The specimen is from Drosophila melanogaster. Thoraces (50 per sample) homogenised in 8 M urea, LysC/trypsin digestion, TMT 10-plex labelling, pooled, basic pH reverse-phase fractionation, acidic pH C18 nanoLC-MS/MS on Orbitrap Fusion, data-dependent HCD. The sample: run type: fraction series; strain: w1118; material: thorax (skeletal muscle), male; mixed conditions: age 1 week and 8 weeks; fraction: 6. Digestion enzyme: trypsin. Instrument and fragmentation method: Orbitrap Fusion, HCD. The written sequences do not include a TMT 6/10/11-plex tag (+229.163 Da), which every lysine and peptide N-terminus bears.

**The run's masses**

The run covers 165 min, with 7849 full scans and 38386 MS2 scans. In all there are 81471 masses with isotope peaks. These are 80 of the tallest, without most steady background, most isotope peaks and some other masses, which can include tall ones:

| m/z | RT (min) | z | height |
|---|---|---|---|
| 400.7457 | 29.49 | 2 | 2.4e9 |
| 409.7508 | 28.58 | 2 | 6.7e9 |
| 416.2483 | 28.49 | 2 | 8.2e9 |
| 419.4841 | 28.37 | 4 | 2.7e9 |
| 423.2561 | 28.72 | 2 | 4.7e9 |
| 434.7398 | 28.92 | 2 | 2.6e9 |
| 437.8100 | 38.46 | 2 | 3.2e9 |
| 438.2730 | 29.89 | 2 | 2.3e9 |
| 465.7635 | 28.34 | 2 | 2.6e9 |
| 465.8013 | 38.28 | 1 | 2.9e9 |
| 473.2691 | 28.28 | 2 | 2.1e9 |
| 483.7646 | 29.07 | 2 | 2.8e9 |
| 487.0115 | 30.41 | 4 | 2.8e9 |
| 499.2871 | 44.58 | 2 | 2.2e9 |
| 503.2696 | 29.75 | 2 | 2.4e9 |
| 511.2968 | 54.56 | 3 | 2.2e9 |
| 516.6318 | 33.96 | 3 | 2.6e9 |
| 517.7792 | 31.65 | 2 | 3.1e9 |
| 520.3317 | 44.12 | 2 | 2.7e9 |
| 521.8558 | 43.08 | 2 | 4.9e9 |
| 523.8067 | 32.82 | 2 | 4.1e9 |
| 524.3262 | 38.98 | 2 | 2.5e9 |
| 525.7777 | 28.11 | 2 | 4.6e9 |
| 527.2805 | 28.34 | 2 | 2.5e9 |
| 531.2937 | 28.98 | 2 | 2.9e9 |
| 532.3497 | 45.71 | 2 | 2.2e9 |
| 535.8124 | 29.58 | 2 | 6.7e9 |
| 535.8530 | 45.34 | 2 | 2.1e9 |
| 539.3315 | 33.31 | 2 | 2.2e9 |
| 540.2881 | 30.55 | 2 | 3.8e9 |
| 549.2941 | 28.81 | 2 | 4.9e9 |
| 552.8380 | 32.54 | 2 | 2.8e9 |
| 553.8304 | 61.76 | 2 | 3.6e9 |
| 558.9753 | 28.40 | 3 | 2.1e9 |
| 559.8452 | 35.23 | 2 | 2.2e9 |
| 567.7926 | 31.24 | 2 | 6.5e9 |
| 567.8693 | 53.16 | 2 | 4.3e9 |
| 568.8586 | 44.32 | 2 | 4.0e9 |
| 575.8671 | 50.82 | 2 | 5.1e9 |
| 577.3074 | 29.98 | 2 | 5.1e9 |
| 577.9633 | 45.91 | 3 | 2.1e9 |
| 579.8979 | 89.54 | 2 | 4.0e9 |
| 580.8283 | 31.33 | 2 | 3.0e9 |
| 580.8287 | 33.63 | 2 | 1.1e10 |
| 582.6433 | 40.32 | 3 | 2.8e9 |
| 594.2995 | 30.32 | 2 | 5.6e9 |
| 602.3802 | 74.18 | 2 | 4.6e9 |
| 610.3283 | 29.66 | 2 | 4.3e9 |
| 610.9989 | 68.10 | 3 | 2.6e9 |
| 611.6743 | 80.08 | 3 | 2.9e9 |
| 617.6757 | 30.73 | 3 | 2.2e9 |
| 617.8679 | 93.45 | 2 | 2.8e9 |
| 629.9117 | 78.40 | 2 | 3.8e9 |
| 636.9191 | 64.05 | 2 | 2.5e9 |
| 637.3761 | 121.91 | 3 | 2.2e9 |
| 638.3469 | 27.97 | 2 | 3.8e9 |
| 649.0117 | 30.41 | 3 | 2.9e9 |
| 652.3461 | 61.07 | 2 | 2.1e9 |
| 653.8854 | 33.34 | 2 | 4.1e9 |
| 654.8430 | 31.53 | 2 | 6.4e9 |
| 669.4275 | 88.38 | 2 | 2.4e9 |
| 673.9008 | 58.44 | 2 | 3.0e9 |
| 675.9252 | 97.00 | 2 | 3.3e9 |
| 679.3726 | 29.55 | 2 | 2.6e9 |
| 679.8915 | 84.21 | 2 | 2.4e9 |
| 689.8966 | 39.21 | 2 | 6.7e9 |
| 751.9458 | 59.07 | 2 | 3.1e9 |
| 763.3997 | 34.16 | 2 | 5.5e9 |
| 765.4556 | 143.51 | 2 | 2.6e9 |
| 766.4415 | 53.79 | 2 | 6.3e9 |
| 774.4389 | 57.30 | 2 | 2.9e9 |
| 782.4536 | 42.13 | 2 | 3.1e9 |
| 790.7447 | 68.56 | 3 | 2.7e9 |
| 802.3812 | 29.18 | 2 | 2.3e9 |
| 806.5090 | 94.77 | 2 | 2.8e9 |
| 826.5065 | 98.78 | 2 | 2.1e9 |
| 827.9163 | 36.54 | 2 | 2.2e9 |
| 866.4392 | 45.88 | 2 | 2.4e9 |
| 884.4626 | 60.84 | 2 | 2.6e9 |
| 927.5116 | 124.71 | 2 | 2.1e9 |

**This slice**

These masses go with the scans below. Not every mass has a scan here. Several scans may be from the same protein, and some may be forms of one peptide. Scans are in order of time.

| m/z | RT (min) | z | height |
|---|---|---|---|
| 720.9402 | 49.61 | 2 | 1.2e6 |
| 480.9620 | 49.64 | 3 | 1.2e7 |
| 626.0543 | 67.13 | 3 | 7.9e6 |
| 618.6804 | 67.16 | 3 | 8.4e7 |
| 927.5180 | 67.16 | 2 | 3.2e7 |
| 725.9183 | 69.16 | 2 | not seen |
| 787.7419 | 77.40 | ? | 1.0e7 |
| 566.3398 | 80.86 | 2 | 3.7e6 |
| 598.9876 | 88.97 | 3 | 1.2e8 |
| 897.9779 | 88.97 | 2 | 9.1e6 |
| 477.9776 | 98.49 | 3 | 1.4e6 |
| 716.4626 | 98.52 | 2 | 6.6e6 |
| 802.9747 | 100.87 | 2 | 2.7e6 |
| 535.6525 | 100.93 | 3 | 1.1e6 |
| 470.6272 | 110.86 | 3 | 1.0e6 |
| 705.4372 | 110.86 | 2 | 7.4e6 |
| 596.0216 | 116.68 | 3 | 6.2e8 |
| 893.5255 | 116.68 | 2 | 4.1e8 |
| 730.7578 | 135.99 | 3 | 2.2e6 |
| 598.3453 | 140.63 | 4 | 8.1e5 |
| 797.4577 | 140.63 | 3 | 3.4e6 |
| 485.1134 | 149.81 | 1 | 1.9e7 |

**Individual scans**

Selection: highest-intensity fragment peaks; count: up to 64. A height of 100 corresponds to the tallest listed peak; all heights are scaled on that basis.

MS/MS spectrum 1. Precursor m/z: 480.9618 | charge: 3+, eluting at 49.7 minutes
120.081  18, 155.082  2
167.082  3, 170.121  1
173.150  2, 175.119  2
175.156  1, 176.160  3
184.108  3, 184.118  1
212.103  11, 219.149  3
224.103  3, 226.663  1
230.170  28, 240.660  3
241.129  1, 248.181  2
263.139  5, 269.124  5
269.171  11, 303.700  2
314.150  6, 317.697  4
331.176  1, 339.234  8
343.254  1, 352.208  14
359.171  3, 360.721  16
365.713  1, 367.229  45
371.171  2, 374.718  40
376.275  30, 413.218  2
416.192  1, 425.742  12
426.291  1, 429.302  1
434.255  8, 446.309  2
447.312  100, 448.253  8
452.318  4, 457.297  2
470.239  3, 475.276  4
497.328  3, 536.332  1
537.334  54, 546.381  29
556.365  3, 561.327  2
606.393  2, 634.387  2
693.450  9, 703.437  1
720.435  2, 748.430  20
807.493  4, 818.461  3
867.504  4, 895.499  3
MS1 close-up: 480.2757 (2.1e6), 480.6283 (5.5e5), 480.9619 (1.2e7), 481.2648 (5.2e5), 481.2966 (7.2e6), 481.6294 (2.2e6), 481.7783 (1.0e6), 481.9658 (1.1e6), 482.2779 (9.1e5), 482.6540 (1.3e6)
Sequence: HLGPNFVAK, very high
Protein: Phosphatidate cytidylyltransferase, mitochondrial (CG33331, Q8INF2)
Fragment annotation: 447.312 y2; 537.334 b3; 367.229 b1; 374.718 b5^2; 376.275 y1; 546.381 y3; 230.170 tag ion; 748.430 b5; 120.081 Imm-F; 269.171 b3^2; 212.103 internal PN; 693.450 y4; 448.253 b6^2; 339.234 a1; 269.124 internal GPN; 452.318 a2; 867.504 a6; 317.697 b4^2; 807.493 y5; 184.108 internal PN-CO; 359.171 internal PNF; 895.499 b6; 240.660 b2^2; 606.393 a4; 720.435 a5; 155.082 internal GP; 634.387 b4; 416.192 internal GPNF; 365.713 b5-H2O^2; 429.302 y2-H2O; 184.118 b1^2

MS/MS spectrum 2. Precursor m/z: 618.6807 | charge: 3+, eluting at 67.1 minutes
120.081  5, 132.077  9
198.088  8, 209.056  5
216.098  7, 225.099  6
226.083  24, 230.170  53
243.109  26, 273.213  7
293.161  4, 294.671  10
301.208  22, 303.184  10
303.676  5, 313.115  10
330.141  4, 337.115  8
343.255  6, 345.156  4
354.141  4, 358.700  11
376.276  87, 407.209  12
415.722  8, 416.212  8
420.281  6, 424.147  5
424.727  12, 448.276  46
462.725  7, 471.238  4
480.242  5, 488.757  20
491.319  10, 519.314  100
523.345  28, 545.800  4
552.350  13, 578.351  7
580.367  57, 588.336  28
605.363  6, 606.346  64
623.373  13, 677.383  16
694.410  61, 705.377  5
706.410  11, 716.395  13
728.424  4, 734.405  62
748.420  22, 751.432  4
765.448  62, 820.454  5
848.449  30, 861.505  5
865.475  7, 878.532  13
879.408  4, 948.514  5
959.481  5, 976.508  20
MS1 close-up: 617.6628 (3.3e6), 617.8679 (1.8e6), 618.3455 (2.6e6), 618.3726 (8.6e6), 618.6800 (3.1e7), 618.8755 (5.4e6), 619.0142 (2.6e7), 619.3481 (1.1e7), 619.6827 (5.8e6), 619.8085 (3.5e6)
Sequence: AFASQNQLANGFK, very high
Protein: Attacin-C (AttC, Q95NH6)
Fragment annotation: 519.314 b3; 376.276 y1; 606.346 b4; 734.405 b5; 765.448 y5; 694.410 y4; 580.367 y3; 230.170 tag ion; 448.276 b2; 848.449 b6; 523.345 y2; 588.336 b4-H2O; 243.109 internal QN; 301.208 b1; 748.420 y5-NH3; 976.508 b7; 677.383 y4-NH3; 878.532 y6; 716.395 b5-H2O; 706.410 a5; 491.319 a3; 198.088 internal SQ-H2O; 216.098 internal SQ; 578.351 a4; 273.213 a1; 420.281 a2; 120.081 Imm-F; 948.514 a7; 861.505 y6-NH3; 820.454 a6; 959.481 b7-NH3; 330.141 internal SQN

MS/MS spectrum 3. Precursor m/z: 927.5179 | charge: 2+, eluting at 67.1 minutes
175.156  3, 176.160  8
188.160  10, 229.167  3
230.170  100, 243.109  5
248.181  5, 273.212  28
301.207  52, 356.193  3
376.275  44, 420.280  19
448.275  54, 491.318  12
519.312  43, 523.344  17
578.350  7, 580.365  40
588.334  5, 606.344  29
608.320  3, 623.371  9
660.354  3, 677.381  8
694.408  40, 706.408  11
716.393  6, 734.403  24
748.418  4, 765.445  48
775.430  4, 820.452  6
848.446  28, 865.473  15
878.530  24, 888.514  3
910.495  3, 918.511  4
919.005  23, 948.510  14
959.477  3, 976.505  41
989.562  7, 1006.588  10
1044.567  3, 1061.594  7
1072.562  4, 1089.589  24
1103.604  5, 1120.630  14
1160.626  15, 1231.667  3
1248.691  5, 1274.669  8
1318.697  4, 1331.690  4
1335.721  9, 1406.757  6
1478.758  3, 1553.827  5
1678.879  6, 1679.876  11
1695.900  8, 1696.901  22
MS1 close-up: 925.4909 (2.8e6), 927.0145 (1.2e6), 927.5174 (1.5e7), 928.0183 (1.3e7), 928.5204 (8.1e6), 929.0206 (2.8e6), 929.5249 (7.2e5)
The same neutral mass as scan 2, in a different charge state and at about the same time. Shared peaks include scan 2's b6, b7, y1, y2, y3, y4, y5 and y6.
Sequence: AFASQNQLANGFK, very high
Protein: Attacin-C (AttC, Q95NH6)
Fragment annotation: 230.170 tag ion; 448.275 b2; 301.207 b1; 765.445 y5; 376.275 y1; 519.312 b3; 976.505 b7; 694.408 y4; 580.365 y3; 606.344 b4; 273.212 a1; 848.446 b6; 734.403 b5; 1089.589 b8; 878.530 y6; 919.005 precursor-NH3^2; 420.280 a2; 523.344 y2; 1160.626 b9; 1120.630 y8; 948.510 a7; 491.318 a3; 706.408 a5; 1006.588 y7; 1335.721 y10; 1274.669 b10; 677.381 y4-NH3; 578.350 a4; 1061.594 a8; 989.562 y7-NH3; 1406.757 y11; 820.452 a6; 716.393 b5-H2O; 243.109 internal QN; 1103.604 y8-NH3; 1553.827 y12; 588.334 b4-H2O; 1248.691 y9; 1331.690 b11; 748.418 y5-NH3; 918.511 precursor-H2O^2; 1072.562 b8-NH3; 1318.697 y10-NH3; 959.477 b7-NH3; 1231.667 y9-NH3; 356.193 internal NQL; 1478.758 b12

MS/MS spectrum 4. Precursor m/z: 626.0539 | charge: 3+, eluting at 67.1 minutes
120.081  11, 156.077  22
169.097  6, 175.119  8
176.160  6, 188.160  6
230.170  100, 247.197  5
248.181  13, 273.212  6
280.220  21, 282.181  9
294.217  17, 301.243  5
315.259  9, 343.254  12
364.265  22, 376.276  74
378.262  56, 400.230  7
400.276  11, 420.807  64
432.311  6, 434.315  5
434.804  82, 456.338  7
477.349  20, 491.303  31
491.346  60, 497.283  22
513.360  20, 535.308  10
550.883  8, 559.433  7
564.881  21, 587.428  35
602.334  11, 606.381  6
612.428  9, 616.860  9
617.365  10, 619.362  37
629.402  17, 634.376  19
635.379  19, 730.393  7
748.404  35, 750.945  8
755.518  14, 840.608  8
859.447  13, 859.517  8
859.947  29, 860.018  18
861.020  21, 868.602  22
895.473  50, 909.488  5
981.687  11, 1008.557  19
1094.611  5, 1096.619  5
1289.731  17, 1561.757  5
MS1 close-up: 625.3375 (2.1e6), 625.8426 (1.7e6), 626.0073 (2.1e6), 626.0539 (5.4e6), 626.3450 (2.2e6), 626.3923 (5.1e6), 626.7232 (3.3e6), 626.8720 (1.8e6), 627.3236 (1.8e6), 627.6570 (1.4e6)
Sequence: KPAIIFEQDK, very high
Protein: Phosphatidate cytidylyltransferase, mitochondrial (CG33331, Q8INF2)
Fragment annotation: 230.170 tag ion; 434.804 b4^2; 376.276 y1; 491.346 b5^2; 378.262 b3^2; 895.473 y5; 619.362 y3; 748.404 y4; 587.428 b1; 491.303 y2; 868.602 b4; 564.881 b6^2; 1008.557 y6; 294.217 b1^2; 629.402 b7^2; 1289.731 y9; 755.518 b3; 981.687 b5; 120.081 Imm-F; 602.334 y3-NH3; 282.181 internal PAI; 750.945 b9^2; 840.608 a4; 730.393 y4-H2O; 559.433 a1; 169.097 internal PA

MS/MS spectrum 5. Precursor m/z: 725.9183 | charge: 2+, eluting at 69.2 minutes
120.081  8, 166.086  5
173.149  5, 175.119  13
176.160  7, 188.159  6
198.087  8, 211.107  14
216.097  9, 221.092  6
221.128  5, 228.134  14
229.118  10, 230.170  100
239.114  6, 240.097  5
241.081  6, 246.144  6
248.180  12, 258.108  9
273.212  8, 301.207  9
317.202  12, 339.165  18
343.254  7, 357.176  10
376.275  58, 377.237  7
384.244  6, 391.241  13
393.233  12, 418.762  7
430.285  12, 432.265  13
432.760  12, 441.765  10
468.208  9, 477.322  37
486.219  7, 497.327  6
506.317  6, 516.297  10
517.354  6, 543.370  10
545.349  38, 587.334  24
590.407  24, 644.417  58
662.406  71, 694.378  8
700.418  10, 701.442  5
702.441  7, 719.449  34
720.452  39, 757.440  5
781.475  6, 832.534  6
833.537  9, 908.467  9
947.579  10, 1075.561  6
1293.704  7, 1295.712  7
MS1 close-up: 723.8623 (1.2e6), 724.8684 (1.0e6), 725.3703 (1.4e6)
Sequence: SLISGSWDK, high
Protein: Phospholipase A2 activating protein homolog (Plap, Q9GUB1)
Fragment annotation: 230.170 tag ion; 376.275 y1; 430.285 b2; 317.202 b1; 543.370 b3; 908.467 y6; 1075.561 b8

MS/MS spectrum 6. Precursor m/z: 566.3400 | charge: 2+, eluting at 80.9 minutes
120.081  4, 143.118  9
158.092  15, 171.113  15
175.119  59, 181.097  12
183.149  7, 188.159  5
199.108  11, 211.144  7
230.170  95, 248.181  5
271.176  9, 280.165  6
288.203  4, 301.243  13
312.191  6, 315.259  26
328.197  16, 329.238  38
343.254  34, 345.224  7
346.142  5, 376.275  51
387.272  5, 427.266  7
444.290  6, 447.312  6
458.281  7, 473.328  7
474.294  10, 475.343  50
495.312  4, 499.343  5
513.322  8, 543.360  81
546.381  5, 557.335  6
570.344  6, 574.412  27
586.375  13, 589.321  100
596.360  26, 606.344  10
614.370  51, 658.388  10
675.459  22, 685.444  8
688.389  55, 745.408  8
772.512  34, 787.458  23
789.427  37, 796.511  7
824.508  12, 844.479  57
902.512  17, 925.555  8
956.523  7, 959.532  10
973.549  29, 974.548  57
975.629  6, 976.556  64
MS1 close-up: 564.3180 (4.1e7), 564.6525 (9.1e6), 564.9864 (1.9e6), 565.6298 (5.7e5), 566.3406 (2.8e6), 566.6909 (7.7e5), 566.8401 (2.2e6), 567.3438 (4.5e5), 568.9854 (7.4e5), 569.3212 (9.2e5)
Sequence: IMDVVGIR, very high
Protein: Protein purity of essence (poe, Q9VLT5)
Fragment annotation: 589.321 b3; 230.170 tag ion; 543.360 y5; 175.119 y1; 844.479 b6; 688.389 b4; 789.427 y7; 343.254 b1; 315.259 a1; 787.458 b5; 328.197 y3-NH3; 171.113 internal GI; 158.092 y1-NH3; 474.294 b2; 658.388 y6; 271.176 y2-NH3; 143.118 internal GI-CO; 345.224 y3; 427.266 y4-NH3; 444.290 y4; 557.335 precursor-H2O^2; 346.142 internal MDV; 288.203 y2
Likely co-fragmented peptide: VPSTPLTPTVVK [z=3] - 376.275 y1; 475.343 y2; 513.322 b3; 574.412 y3; 614.370 b4; 675.459 y4; 772.512 y5; 824.508 b6; 925.555 b7

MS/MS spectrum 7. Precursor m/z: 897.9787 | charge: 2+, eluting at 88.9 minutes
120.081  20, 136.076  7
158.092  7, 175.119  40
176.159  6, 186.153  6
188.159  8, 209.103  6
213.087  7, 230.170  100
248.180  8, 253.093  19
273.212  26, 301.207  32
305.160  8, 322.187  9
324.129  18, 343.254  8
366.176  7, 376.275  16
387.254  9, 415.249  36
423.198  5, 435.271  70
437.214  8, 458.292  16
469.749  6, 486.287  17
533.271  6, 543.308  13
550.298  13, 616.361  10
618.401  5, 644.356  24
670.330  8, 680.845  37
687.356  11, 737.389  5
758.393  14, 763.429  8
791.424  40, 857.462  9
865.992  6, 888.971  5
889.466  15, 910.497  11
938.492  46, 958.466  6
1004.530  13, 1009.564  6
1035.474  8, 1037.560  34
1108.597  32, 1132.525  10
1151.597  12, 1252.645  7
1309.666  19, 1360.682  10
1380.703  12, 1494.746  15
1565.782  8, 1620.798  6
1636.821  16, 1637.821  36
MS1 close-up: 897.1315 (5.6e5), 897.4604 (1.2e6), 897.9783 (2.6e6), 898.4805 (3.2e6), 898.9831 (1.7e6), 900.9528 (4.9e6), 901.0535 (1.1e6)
Sequence: ANAGTFFVAHDIFR, very high
Protein: NTF2-related export protein (Ntf-2, Q9VRD6)
Fragment annotation: 230.170 tag ion; 435.271 y3; 938.492 b7; 791.424 b6; 175.119 y1; 680.845 b11^2; 415.249 b2; 1037.560 b8; 301.207 b1; 1108.597 b9; 273.212 a1; 644.356 b5; 120.081 Imm-F; 253.093 internal HD; 1309.666 y11; 324.129 internal AHD; 486.287 b3; 458.292 a3; 1494.746 y13; 889.466 precursor-NH3^2; 758.393 y6; 543.308 b4; 550.298 y4; 1004.530 y8; 1380.703 y12; 1151.597 y9; 910.497 a7; 687.356 y5; 616.361 a5; 1360.682 b11; 857.462 y7; 387.254 a2; 322.187 y2; 305.160 y2-NH3; 763.429 a6; 437.214 internal AHDI; 670.330 y5-NH3; 158.092 y1-NH3; 366.176 internal HDI; 1252.645 y10; 209.103 internal AH; 533.271 y4-NH3; 1009.564 a8; 737.389 b12^2; 423.198 internal VAHD; 888.971 precursor-H2O^2

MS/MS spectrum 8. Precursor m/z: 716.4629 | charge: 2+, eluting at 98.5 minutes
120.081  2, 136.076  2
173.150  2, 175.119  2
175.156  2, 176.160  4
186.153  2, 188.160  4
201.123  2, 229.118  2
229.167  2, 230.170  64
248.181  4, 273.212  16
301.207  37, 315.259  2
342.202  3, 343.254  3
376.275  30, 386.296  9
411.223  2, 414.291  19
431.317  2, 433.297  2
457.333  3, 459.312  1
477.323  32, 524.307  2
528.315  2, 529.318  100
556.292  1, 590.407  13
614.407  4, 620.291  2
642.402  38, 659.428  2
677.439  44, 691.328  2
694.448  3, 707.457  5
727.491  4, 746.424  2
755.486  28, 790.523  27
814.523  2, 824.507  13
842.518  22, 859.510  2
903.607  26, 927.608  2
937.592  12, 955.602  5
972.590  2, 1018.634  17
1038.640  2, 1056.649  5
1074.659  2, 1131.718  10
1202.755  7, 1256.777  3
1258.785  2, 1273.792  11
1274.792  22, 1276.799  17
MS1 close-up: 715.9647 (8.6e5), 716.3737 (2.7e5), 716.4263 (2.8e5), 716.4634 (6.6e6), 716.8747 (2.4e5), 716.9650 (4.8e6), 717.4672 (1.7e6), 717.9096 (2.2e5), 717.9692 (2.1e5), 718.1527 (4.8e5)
Sequence: AIDIISITK, very high
Protein: Putative helicase Ski2 (tst, Q9BI21)
Fragment annotation: 529.318 b3; 230.170 tag ion; 677.439 y4; 642.402 b4; 301.207 b1; 477.323 y2; 376.275 y1; 755.486 b5; 790.523 y5; 903.607 y6; 842.518 b6; 414.291 b2; 1018.634 y7; 273.212 a1; 590.407 y3; 824.507 b6-H2O; 937.592 b7-H2O; 1131.718 y8; 386.296 a2; 955.602 b7; 707.457 precursor-H2O^2; 1056.649 b8; 614.407 a4; 727.491 a5; 342.202 internal IDI; 814.523 a6; 201.123 internal IS; 659.428 y4-H2O; 927.608 a7; 229.118 internal ID; 1038.640 b8-H2O; 459.312 y2-H2O

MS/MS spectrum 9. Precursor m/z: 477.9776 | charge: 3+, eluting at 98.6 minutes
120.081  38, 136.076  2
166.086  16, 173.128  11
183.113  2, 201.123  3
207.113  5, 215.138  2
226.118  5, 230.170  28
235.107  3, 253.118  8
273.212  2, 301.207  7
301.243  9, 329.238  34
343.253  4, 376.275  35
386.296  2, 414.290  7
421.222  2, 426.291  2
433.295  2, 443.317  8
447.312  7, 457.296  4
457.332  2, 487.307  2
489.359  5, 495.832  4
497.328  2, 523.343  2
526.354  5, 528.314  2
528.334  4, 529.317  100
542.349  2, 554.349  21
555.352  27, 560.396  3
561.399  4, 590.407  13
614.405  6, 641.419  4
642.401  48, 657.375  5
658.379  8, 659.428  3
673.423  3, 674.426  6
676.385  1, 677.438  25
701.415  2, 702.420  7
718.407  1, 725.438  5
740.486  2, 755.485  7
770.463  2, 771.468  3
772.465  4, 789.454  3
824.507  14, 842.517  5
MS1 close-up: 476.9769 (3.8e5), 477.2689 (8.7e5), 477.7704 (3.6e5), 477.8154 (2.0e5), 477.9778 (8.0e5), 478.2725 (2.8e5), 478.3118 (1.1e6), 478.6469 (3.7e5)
The same neutral mass as scan 8, at another charge and at about the same time. Recurring here: scan 8's b2, b3, b4, b5, b6, y1, y3 and y4.
Sequence: AIDIISITK, very high
Protein: Putative helicase Ski2 (tst, Q9BI21)
Fragment annotation: 529.317 b3; 642.401 b4; 376.275 y1; 230.170 tag ion; 677.438 y4; 824.507 b6-H2O; 590.407 y3; 173.128 internal IS-CO; 755.485 b5; 414.290 b2; 301.207 b1; 614.405 a4; 842.517 b6; 659.428 y4-H2O; 201.123 internal IS; 273.212 a1; 183.113 internal IS-H2O; 215.138 internal IT; 386.296 a2

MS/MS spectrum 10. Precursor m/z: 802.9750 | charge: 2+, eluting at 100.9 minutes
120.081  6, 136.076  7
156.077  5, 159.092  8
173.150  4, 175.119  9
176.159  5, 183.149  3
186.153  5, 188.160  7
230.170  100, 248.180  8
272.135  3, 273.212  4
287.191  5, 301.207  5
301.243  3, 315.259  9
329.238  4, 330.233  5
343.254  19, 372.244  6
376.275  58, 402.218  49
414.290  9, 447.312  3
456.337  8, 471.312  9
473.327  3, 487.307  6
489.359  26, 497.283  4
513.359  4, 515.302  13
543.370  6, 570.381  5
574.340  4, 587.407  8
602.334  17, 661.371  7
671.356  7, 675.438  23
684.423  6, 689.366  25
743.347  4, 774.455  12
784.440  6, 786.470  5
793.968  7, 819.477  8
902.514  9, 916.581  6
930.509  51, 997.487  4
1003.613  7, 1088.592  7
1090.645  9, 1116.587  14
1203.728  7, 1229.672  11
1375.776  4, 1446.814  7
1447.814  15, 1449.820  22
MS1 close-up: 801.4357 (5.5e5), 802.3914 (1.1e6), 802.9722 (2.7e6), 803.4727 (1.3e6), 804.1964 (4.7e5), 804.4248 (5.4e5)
Sequence: GDLSSLQWLK, very high
Protein: Fatty acid synthase (FASN3, Q7PLB8)
Fragment annotation: 230.170 tag ion; 376.275 y1; 930.509 b7; 402.218 b2; 489.359 y2; 689.366 b5; 675.438 y3; 602.334 b4; 1116.587 b8; 515.302 b3; 1229.672 b9; 902.514 a7; 1090.645 y7; 159.092 Imm-W; 671.356 b5-H2O; 1088.592 a8; 1003.613 y6; 1203.728 y8; 793.968 precursor-H2O^2; 661.371 a5; 916.581 y5; 784.440 b6-H2O; 487.307 a3; 287.191 b1; 786.470 y4-NH3; 574.340 a4

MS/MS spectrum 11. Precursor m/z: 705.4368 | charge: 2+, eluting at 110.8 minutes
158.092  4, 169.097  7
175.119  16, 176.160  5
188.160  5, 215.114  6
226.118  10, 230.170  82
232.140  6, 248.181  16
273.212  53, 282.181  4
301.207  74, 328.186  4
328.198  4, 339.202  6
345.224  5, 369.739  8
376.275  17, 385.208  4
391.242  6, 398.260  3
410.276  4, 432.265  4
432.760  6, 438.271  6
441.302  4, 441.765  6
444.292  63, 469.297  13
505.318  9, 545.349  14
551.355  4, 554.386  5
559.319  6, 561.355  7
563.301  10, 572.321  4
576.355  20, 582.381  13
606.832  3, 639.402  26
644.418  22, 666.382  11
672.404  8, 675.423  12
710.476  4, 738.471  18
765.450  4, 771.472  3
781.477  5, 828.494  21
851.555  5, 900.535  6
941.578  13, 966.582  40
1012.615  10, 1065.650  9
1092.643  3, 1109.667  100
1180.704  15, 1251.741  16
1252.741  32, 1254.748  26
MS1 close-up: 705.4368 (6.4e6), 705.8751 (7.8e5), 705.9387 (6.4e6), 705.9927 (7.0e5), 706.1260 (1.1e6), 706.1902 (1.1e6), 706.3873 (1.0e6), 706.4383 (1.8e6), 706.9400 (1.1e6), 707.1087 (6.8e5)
Sequence: APALGVLDVIGR, very high
Protein: LD35087p (Acbp8, Q9VWD5)
Fragment annotation: 1109.667 y11; 230.170 tag ion; 301.207 b1; 444.292 y4; 273.212 a1; 966.582 b8; 639.402 b5; 828.494 y8; 738.471 b6; 175.119 y1; 469.297 b3; 941.578 y9; 582.381 b4; 1012.615 y10; 1065.650 b9; 672.404 y6; 169.097 internal PA; 438.271 internal PALGV; 559.319 y5; 232.140 y2; 339.202 internal PALG; 215.114 y2-NH3; 345.224 y3; 851.555 b7; 554.386 a4; 328.198 y3-NH3; 441.302 a3; 385.208 internal GVLD; 282.181 internal PAL; 328.186 internal VLD; 551.355 internal PALGVL; 710.476 a6; 158.092 y1-NH3; 771.472 y7; 398.260 b2; 1092.643 y11-NH3

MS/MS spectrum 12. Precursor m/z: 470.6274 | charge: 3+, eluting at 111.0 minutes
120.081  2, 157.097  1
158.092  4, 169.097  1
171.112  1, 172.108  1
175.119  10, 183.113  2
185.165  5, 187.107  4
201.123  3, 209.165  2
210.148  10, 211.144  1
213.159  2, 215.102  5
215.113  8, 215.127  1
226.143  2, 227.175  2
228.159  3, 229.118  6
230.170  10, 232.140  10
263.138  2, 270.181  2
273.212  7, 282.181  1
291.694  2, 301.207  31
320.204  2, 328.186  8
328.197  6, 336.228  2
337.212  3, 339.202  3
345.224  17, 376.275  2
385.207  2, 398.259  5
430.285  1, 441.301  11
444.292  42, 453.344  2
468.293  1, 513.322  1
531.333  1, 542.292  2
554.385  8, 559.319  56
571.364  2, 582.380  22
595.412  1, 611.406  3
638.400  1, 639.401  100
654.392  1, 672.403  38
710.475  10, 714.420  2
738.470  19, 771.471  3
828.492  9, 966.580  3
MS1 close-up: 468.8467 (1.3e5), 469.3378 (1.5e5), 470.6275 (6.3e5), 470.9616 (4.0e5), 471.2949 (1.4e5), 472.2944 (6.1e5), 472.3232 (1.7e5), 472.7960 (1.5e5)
Same neutral mass as scan 11, at another charge and at about the same time. Shared peaks include that scan's y1, y2, y3, y4, y5, y6, y7 and y8.
Sequence: APALGVLDVIGR, very high
Protein: LD35087p (Acbp8, Q9VWD5)
Fragment annotation: 639.401 b5; 559.319 y5; 444.292 y4; 672.403 y6; 301.207 b1; 582.380 b4; 738.470 b6; 345.224 y3; 441.301 a3; 230.170 tag ion; 175.119 y1; 710.475 a6; 232.140 y2; 828.492 y8; 328.186 internal VLD; 554.385 a4; 215.113 y2-NH3; 273.212 a1; 328.197 y3-NH3; 229.118 internal LD; 215.102 internal DV; 398.259 b2; 185.165 internal VL-CO; 158.092 y1-NH3; 187.107 internal DV-CO; 771.471 y7; 201.123 internal LD-CO; 966.580 b8; 339.202 internal PALG; 611.406 a5; 542.292 y5-NH3; 213.159 internal VL; 385.207 internal GVLD; 270.181 internal LGV; 654.392 y6-H2O; 282.181 internal PAL; 169.097 internal PA; 157.097 internal GV; 171.112 internal LG

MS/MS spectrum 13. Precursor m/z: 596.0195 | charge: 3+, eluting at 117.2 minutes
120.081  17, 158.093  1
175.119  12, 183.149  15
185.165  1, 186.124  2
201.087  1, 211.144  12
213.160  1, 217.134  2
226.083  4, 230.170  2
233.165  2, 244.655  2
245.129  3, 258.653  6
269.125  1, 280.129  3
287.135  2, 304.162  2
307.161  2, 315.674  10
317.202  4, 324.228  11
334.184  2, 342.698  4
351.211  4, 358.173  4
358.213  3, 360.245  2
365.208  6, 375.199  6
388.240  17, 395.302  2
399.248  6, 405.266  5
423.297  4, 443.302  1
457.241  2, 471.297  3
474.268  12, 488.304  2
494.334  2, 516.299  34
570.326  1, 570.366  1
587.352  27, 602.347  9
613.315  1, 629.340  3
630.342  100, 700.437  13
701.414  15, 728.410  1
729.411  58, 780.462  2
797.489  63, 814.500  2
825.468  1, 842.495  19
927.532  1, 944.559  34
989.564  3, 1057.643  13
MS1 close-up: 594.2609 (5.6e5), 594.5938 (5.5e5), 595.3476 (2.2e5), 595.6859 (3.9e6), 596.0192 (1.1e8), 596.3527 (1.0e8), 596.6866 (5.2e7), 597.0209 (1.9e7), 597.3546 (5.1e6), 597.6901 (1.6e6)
Sequence: SAQNVIFPILVAER, very high
Protein: NADH dehydrogenase [ubiquinone] 1 alpha subcomplex subunit 13 (ND-B16.6, Q9W402)
Fragment annotation: 630.342 b4; 797.489 y7; 729.411 b5; 516.299 b3; 944.559 y8; 587.352 y5; 842.495 b6; 388.240 b2; 120.081 Imm-F; 701.414 a5; 183.149 internal PI-CO; 1057.643 y9; 700.437 y6; 211.144 internal PI; 175.119 y1; 474.268 y4; 324.228 internal PIL; 602.347 a4; 375.199 y3; 399.248 y7^2; 423.297 internal PILV; 317.202 b1; 358.173 y3-NH3; 245.129 internal FP; 989.564 b7; 358.213 internal IFP; 471.297 internal IFPI; 488.304 a3; 780.462 y7-NH3; 217.134 internal FP-CO; 814.500 a6; 287.135 y2-NH3; 494.334 internal PILVA; 360.245 a2; 304.162 y2; 230.170 tag ion; 457.241 y4-NH3; 570.326 y5-NH3; 825.468 b6-NH3; 158.093 y1-NH3; 927.532 y8-NH3; 201.087 internal AE; 213.160 internal VI; 613.315 b4-NH3; 185.165 internal VI-CO

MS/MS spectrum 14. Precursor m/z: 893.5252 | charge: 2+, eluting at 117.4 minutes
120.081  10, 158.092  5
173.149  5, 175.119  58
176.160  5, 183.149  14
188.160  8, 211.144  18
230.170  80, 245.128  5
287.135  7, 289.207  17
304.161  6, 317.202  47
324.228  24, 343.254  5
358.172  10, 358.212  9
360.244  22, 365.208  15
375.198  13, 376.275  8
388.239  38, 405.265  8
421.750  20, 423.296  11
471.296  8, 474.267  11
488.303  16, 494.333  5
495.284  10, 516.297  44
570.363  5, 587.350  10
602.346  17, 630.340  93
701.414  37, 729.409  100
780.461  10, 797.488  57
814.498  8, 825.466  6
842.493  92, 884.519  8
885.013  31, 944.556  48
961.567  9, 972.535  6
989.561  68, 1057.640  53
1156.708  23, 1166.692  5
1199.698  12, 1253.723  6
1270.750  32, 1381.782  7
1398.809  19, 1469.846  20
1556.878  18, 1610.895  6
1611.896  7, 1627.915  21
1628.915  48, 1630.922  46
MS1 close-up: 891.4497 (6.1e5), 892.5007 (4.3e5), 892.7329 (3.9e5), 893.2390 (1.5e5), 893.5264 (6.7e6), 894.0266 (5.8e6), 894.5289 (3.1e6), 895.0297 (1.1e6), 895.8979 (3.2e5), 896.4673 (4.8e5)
Same neutral mass as scan 13, at another charge and at about the same time. Shared peaks include that scan's y1, y2, y3, y4, y5, y7, y8 and y9.
Sequence: SAQNVIFPILVAER, very high
Protein: NADH dehydrogenase [ubiquinone] 1 alpha subcomplex subunit 13 (ND-B16.6, Q9W402)
Fragment annotation: 729.409 b5; 630.340 b4; 842.493 b6; 230.170 tag ion; 989.561 b7; 175.119 y1; 797.488 y7; 1057.640 y9; 944.556 y8; 317.202 b1; 516.297 b3; 388.239 b2; 701.414 a5; 1270.750 y11; 885.013 precursor-NH3^2; 324.228 internal PIL; 1156.708 y10; 360.244 a2; 1469.846 y13; 1398.809 y12; 211.144 internal PI; 289.207 a1; 602.346 a4; 488.303 a3; 183.149 internal PI-CO; 375.198 y3; 1199.698 b9; 423.296 internal PILV; 474.267 y4; 587.350 y5; 120.081 Imm-F; 358.172 y3-NH3; 780.461 y7-NH3; 358.212 internal IFP; 961.567 a7; 471.296 internal IFPI; 884.519 precursor-H2O^2; 814.498 a6; 1381.782 y12-NH3; 287.135 y2-NH3; 1253.723 y11-NH3; 304.161 y2; 825.466 b6-NH3; 972.535 b7-NH3; 494.333 internal PILVA; 245.128 internal FP; 158.092 y1-NH3

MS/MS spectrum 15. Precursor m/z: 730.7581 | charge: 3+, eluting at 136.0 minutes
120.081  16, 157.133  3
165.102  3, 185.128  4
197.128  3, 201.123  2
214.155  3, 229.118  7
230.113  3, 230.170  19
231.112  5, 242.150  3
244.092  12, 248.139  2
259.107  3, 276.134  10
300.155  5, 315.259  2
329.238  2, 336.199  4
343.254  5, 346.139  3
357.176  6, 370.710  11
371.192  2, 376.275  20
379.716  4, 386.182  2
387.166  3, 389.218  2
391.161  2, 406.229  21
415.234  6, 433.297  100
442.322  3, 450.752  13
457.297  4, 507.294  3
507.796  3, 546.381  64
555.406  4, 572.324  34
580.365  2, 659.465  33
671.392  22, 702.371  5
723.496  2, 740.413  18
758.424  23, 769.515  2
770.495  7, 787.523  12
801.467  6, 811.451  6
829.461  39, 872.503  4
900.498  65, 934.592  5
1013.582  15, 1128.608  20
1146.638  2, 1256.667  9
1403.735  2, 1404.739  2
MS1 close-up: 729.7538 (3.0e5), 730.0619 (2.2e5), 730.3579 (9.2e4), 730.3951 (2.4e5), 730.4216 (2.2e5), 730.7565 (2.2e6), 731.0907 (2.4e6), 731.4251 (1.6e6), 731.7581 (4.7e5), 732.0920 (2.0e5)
Sequence: LNDVSAALDQFQLLGK, very high
Protein: RH49821p (yellow-d2, Q9W1R0)
Fragment annotation: 433.297 y2; 900.498 b7; 546.381 y3; 829.461 b6; 572.324 b3; 659.465 y4; 758.424 b5; 671.392 b4; 376.275 y1; 1128.608 b9; 230.170 tag ion; 740.413 b5-H2O; 120.081 Imm-F; 1013.582 b8; 787.523 y5; 244.092 internal DQ; 276.134 internal QF; 1256.667 b10; 229.118 internal LD; 770.495 y5-NH3; 811.451 b6-H2O; 357.176 internal LDQ; 801.467 a6; 934.592 y6; 343.254 b1; 300.155 internal ALD; 872.503 a7; 185.128 internal AL; 457.297 b2; 214.155 internal QL-CO; 157.133 internal AL-CO; 230.113 internal SAA; 242.150 internal QL; 248.139 internal QF-CO; 391.161 internal DQF; 371.192 internal AALD; 201.123 internal LD-CO; 1404.739 b11 M+1; 1403.735 b11; 389.218 internal FQL; 315.259 a1

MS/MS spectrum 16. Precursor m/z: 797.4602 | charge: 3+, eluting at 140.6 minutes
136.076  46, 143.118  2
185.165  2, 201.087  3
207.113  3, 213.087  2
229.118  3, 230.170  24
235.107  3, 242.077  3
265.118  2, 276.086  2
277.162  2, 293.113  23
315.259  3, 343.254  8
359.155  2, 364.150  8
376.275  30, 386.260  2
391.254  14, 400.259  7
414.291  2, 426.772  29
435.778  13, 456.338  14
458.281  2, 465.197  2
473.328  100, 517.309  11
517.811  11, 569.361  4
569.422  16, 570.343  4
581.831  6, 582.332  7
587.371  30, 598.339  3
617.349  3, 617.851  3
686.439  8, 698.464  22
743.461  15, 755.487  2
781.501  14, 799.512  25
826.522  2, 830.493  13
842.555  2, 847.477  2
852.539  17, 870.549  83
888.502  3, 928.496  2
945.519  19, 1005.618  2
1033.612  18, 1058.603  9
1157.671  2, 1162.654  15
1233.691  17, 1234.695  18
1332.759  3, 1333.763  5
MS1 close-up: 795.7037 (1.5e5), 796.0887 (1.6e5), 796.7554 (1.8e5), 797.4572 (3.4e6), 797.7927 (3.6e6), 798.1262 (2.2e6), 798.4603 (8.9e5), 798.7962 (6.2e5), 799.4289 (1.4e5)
Sequence: ILIETAYEAVIDSGVNPK, very high
Protein: Fatty acid synthase (FASN3, Q7PLB8)
Fragment annotation: 473.328 y2; 870.549 b6; 136.076 Imm-Y; 587.371 y3; 376.275 y1; 799.512 b5; 230.170 tag ion; 293.113 internal YE; 698.464 b4; 945.519 y7; 1033.612 b7; 1234.695 b9 M+1; 1233.691 b9; 852.539 b6-H2O; 569.422 b3; 1162.654 b8; 743.461 y5; 781.501 b5-H2O; 456.338 b2; 830.493 y6; 1058.603 y8; 343.254 b1; 364.150 internal AYE; 686.439 y4; 1333.763 b10 M+1; 569.361 y3-H2O; 570.343 y3-NH3; 1332.759 b10; 315.259 a1; 201.087 internal EA; 207.113 internal AY-CO; 235.107 internal AY; 229.118 internal ID; 265.118 internal YE-CO; 928.496 y7-NH3; 1157.671 y9; 359.155 internal DSGV; 842.555 a6; 1005.618 a7; 465.197 internal ETAY

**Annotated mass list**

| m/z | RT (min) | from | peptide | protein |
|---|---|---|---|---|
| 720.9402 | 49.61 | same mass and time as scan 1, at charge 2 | HLGPNFVAK | CG33331 |
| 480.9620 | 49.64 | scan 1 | HLGPNFVAK | CG33331 |
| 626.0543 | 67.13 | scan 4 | KPAIIFEQDK | CG33331 |
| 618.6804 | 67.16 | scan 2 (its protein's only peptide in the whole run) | AFASQNQLANGFK | AttC (rests on one peptide) |
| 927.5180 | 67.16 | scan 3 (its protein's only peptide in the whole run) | AFASQNQLANGFK | AttC (rests on one peptide) |
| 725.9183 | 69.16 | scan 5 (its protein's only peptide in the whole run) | SLISGSWDK | Plap (rests on one peptide) |
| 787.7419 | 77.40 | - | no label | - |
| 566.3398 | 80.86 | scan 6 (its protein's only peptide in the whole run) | IMDVVGIR | poe (rests on one peptide) |
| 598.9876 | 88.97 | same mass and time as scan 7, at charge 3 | ANAGTFFVAHDIFR | Ntf-2 |
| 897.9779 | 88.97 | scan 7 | ANAGTFFVAHDIFR | Ntf-2 |
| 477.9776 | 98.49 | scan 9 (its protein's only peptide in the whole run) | AIDIISITK | tst (rests on one peptide) |
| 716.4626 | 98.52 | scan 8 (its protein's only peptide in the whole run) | AIDIISITK | tst (rests on one peptide) |
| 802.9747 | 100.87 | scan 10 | GDLSSLQWLK | FASN3 |
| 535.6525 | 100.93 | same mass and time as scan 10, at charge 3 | GDLSSLQWLK | FASN3 |
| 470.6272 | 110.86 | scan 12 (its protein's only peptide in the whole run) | APALGVLDVIGR | Acbp8 (rests on one peptide) |
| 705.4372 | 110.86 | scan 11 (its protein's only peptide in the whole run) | APALGVLDVIGR | Acbp8 (rests on one peptide) |
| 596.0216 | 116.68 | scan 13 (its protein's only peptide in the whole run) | SAQNVIFPILVAER | ND-B16.6 (rests on one peptide) |
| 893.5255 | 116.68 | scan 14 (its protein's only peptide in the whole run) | SAQNVIFPILVAER | ND-B16.6 (rests on one peptide) |
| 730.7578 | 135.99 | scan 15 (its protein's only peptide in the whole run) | LNDVSAALDQFQLLGK | yellow-d2 (rests on one peptide) |
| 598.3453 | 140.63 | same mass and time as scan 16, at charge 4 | ILIETAYEAVIDSGVNPK | FASN3 |
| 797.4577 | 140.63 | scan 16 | ILIETAYEAVIDSGVNPK | FASN3 |
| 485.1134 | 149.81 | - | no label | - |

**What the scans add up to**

- Scans 1 and 4: 2 peptides of Phosphatidate cytidylyltransferase, mitochondrial (CG33331, Q8INF2). These scans cover residues 79-87 and 244-253 of its 342 residues.
- Scans 10 and 16: 2 peptides of Fatty acid synthase (FASN3, Q7PLB8). These scans cover residues 98-115 and 1424-1433 of its 2394 residues.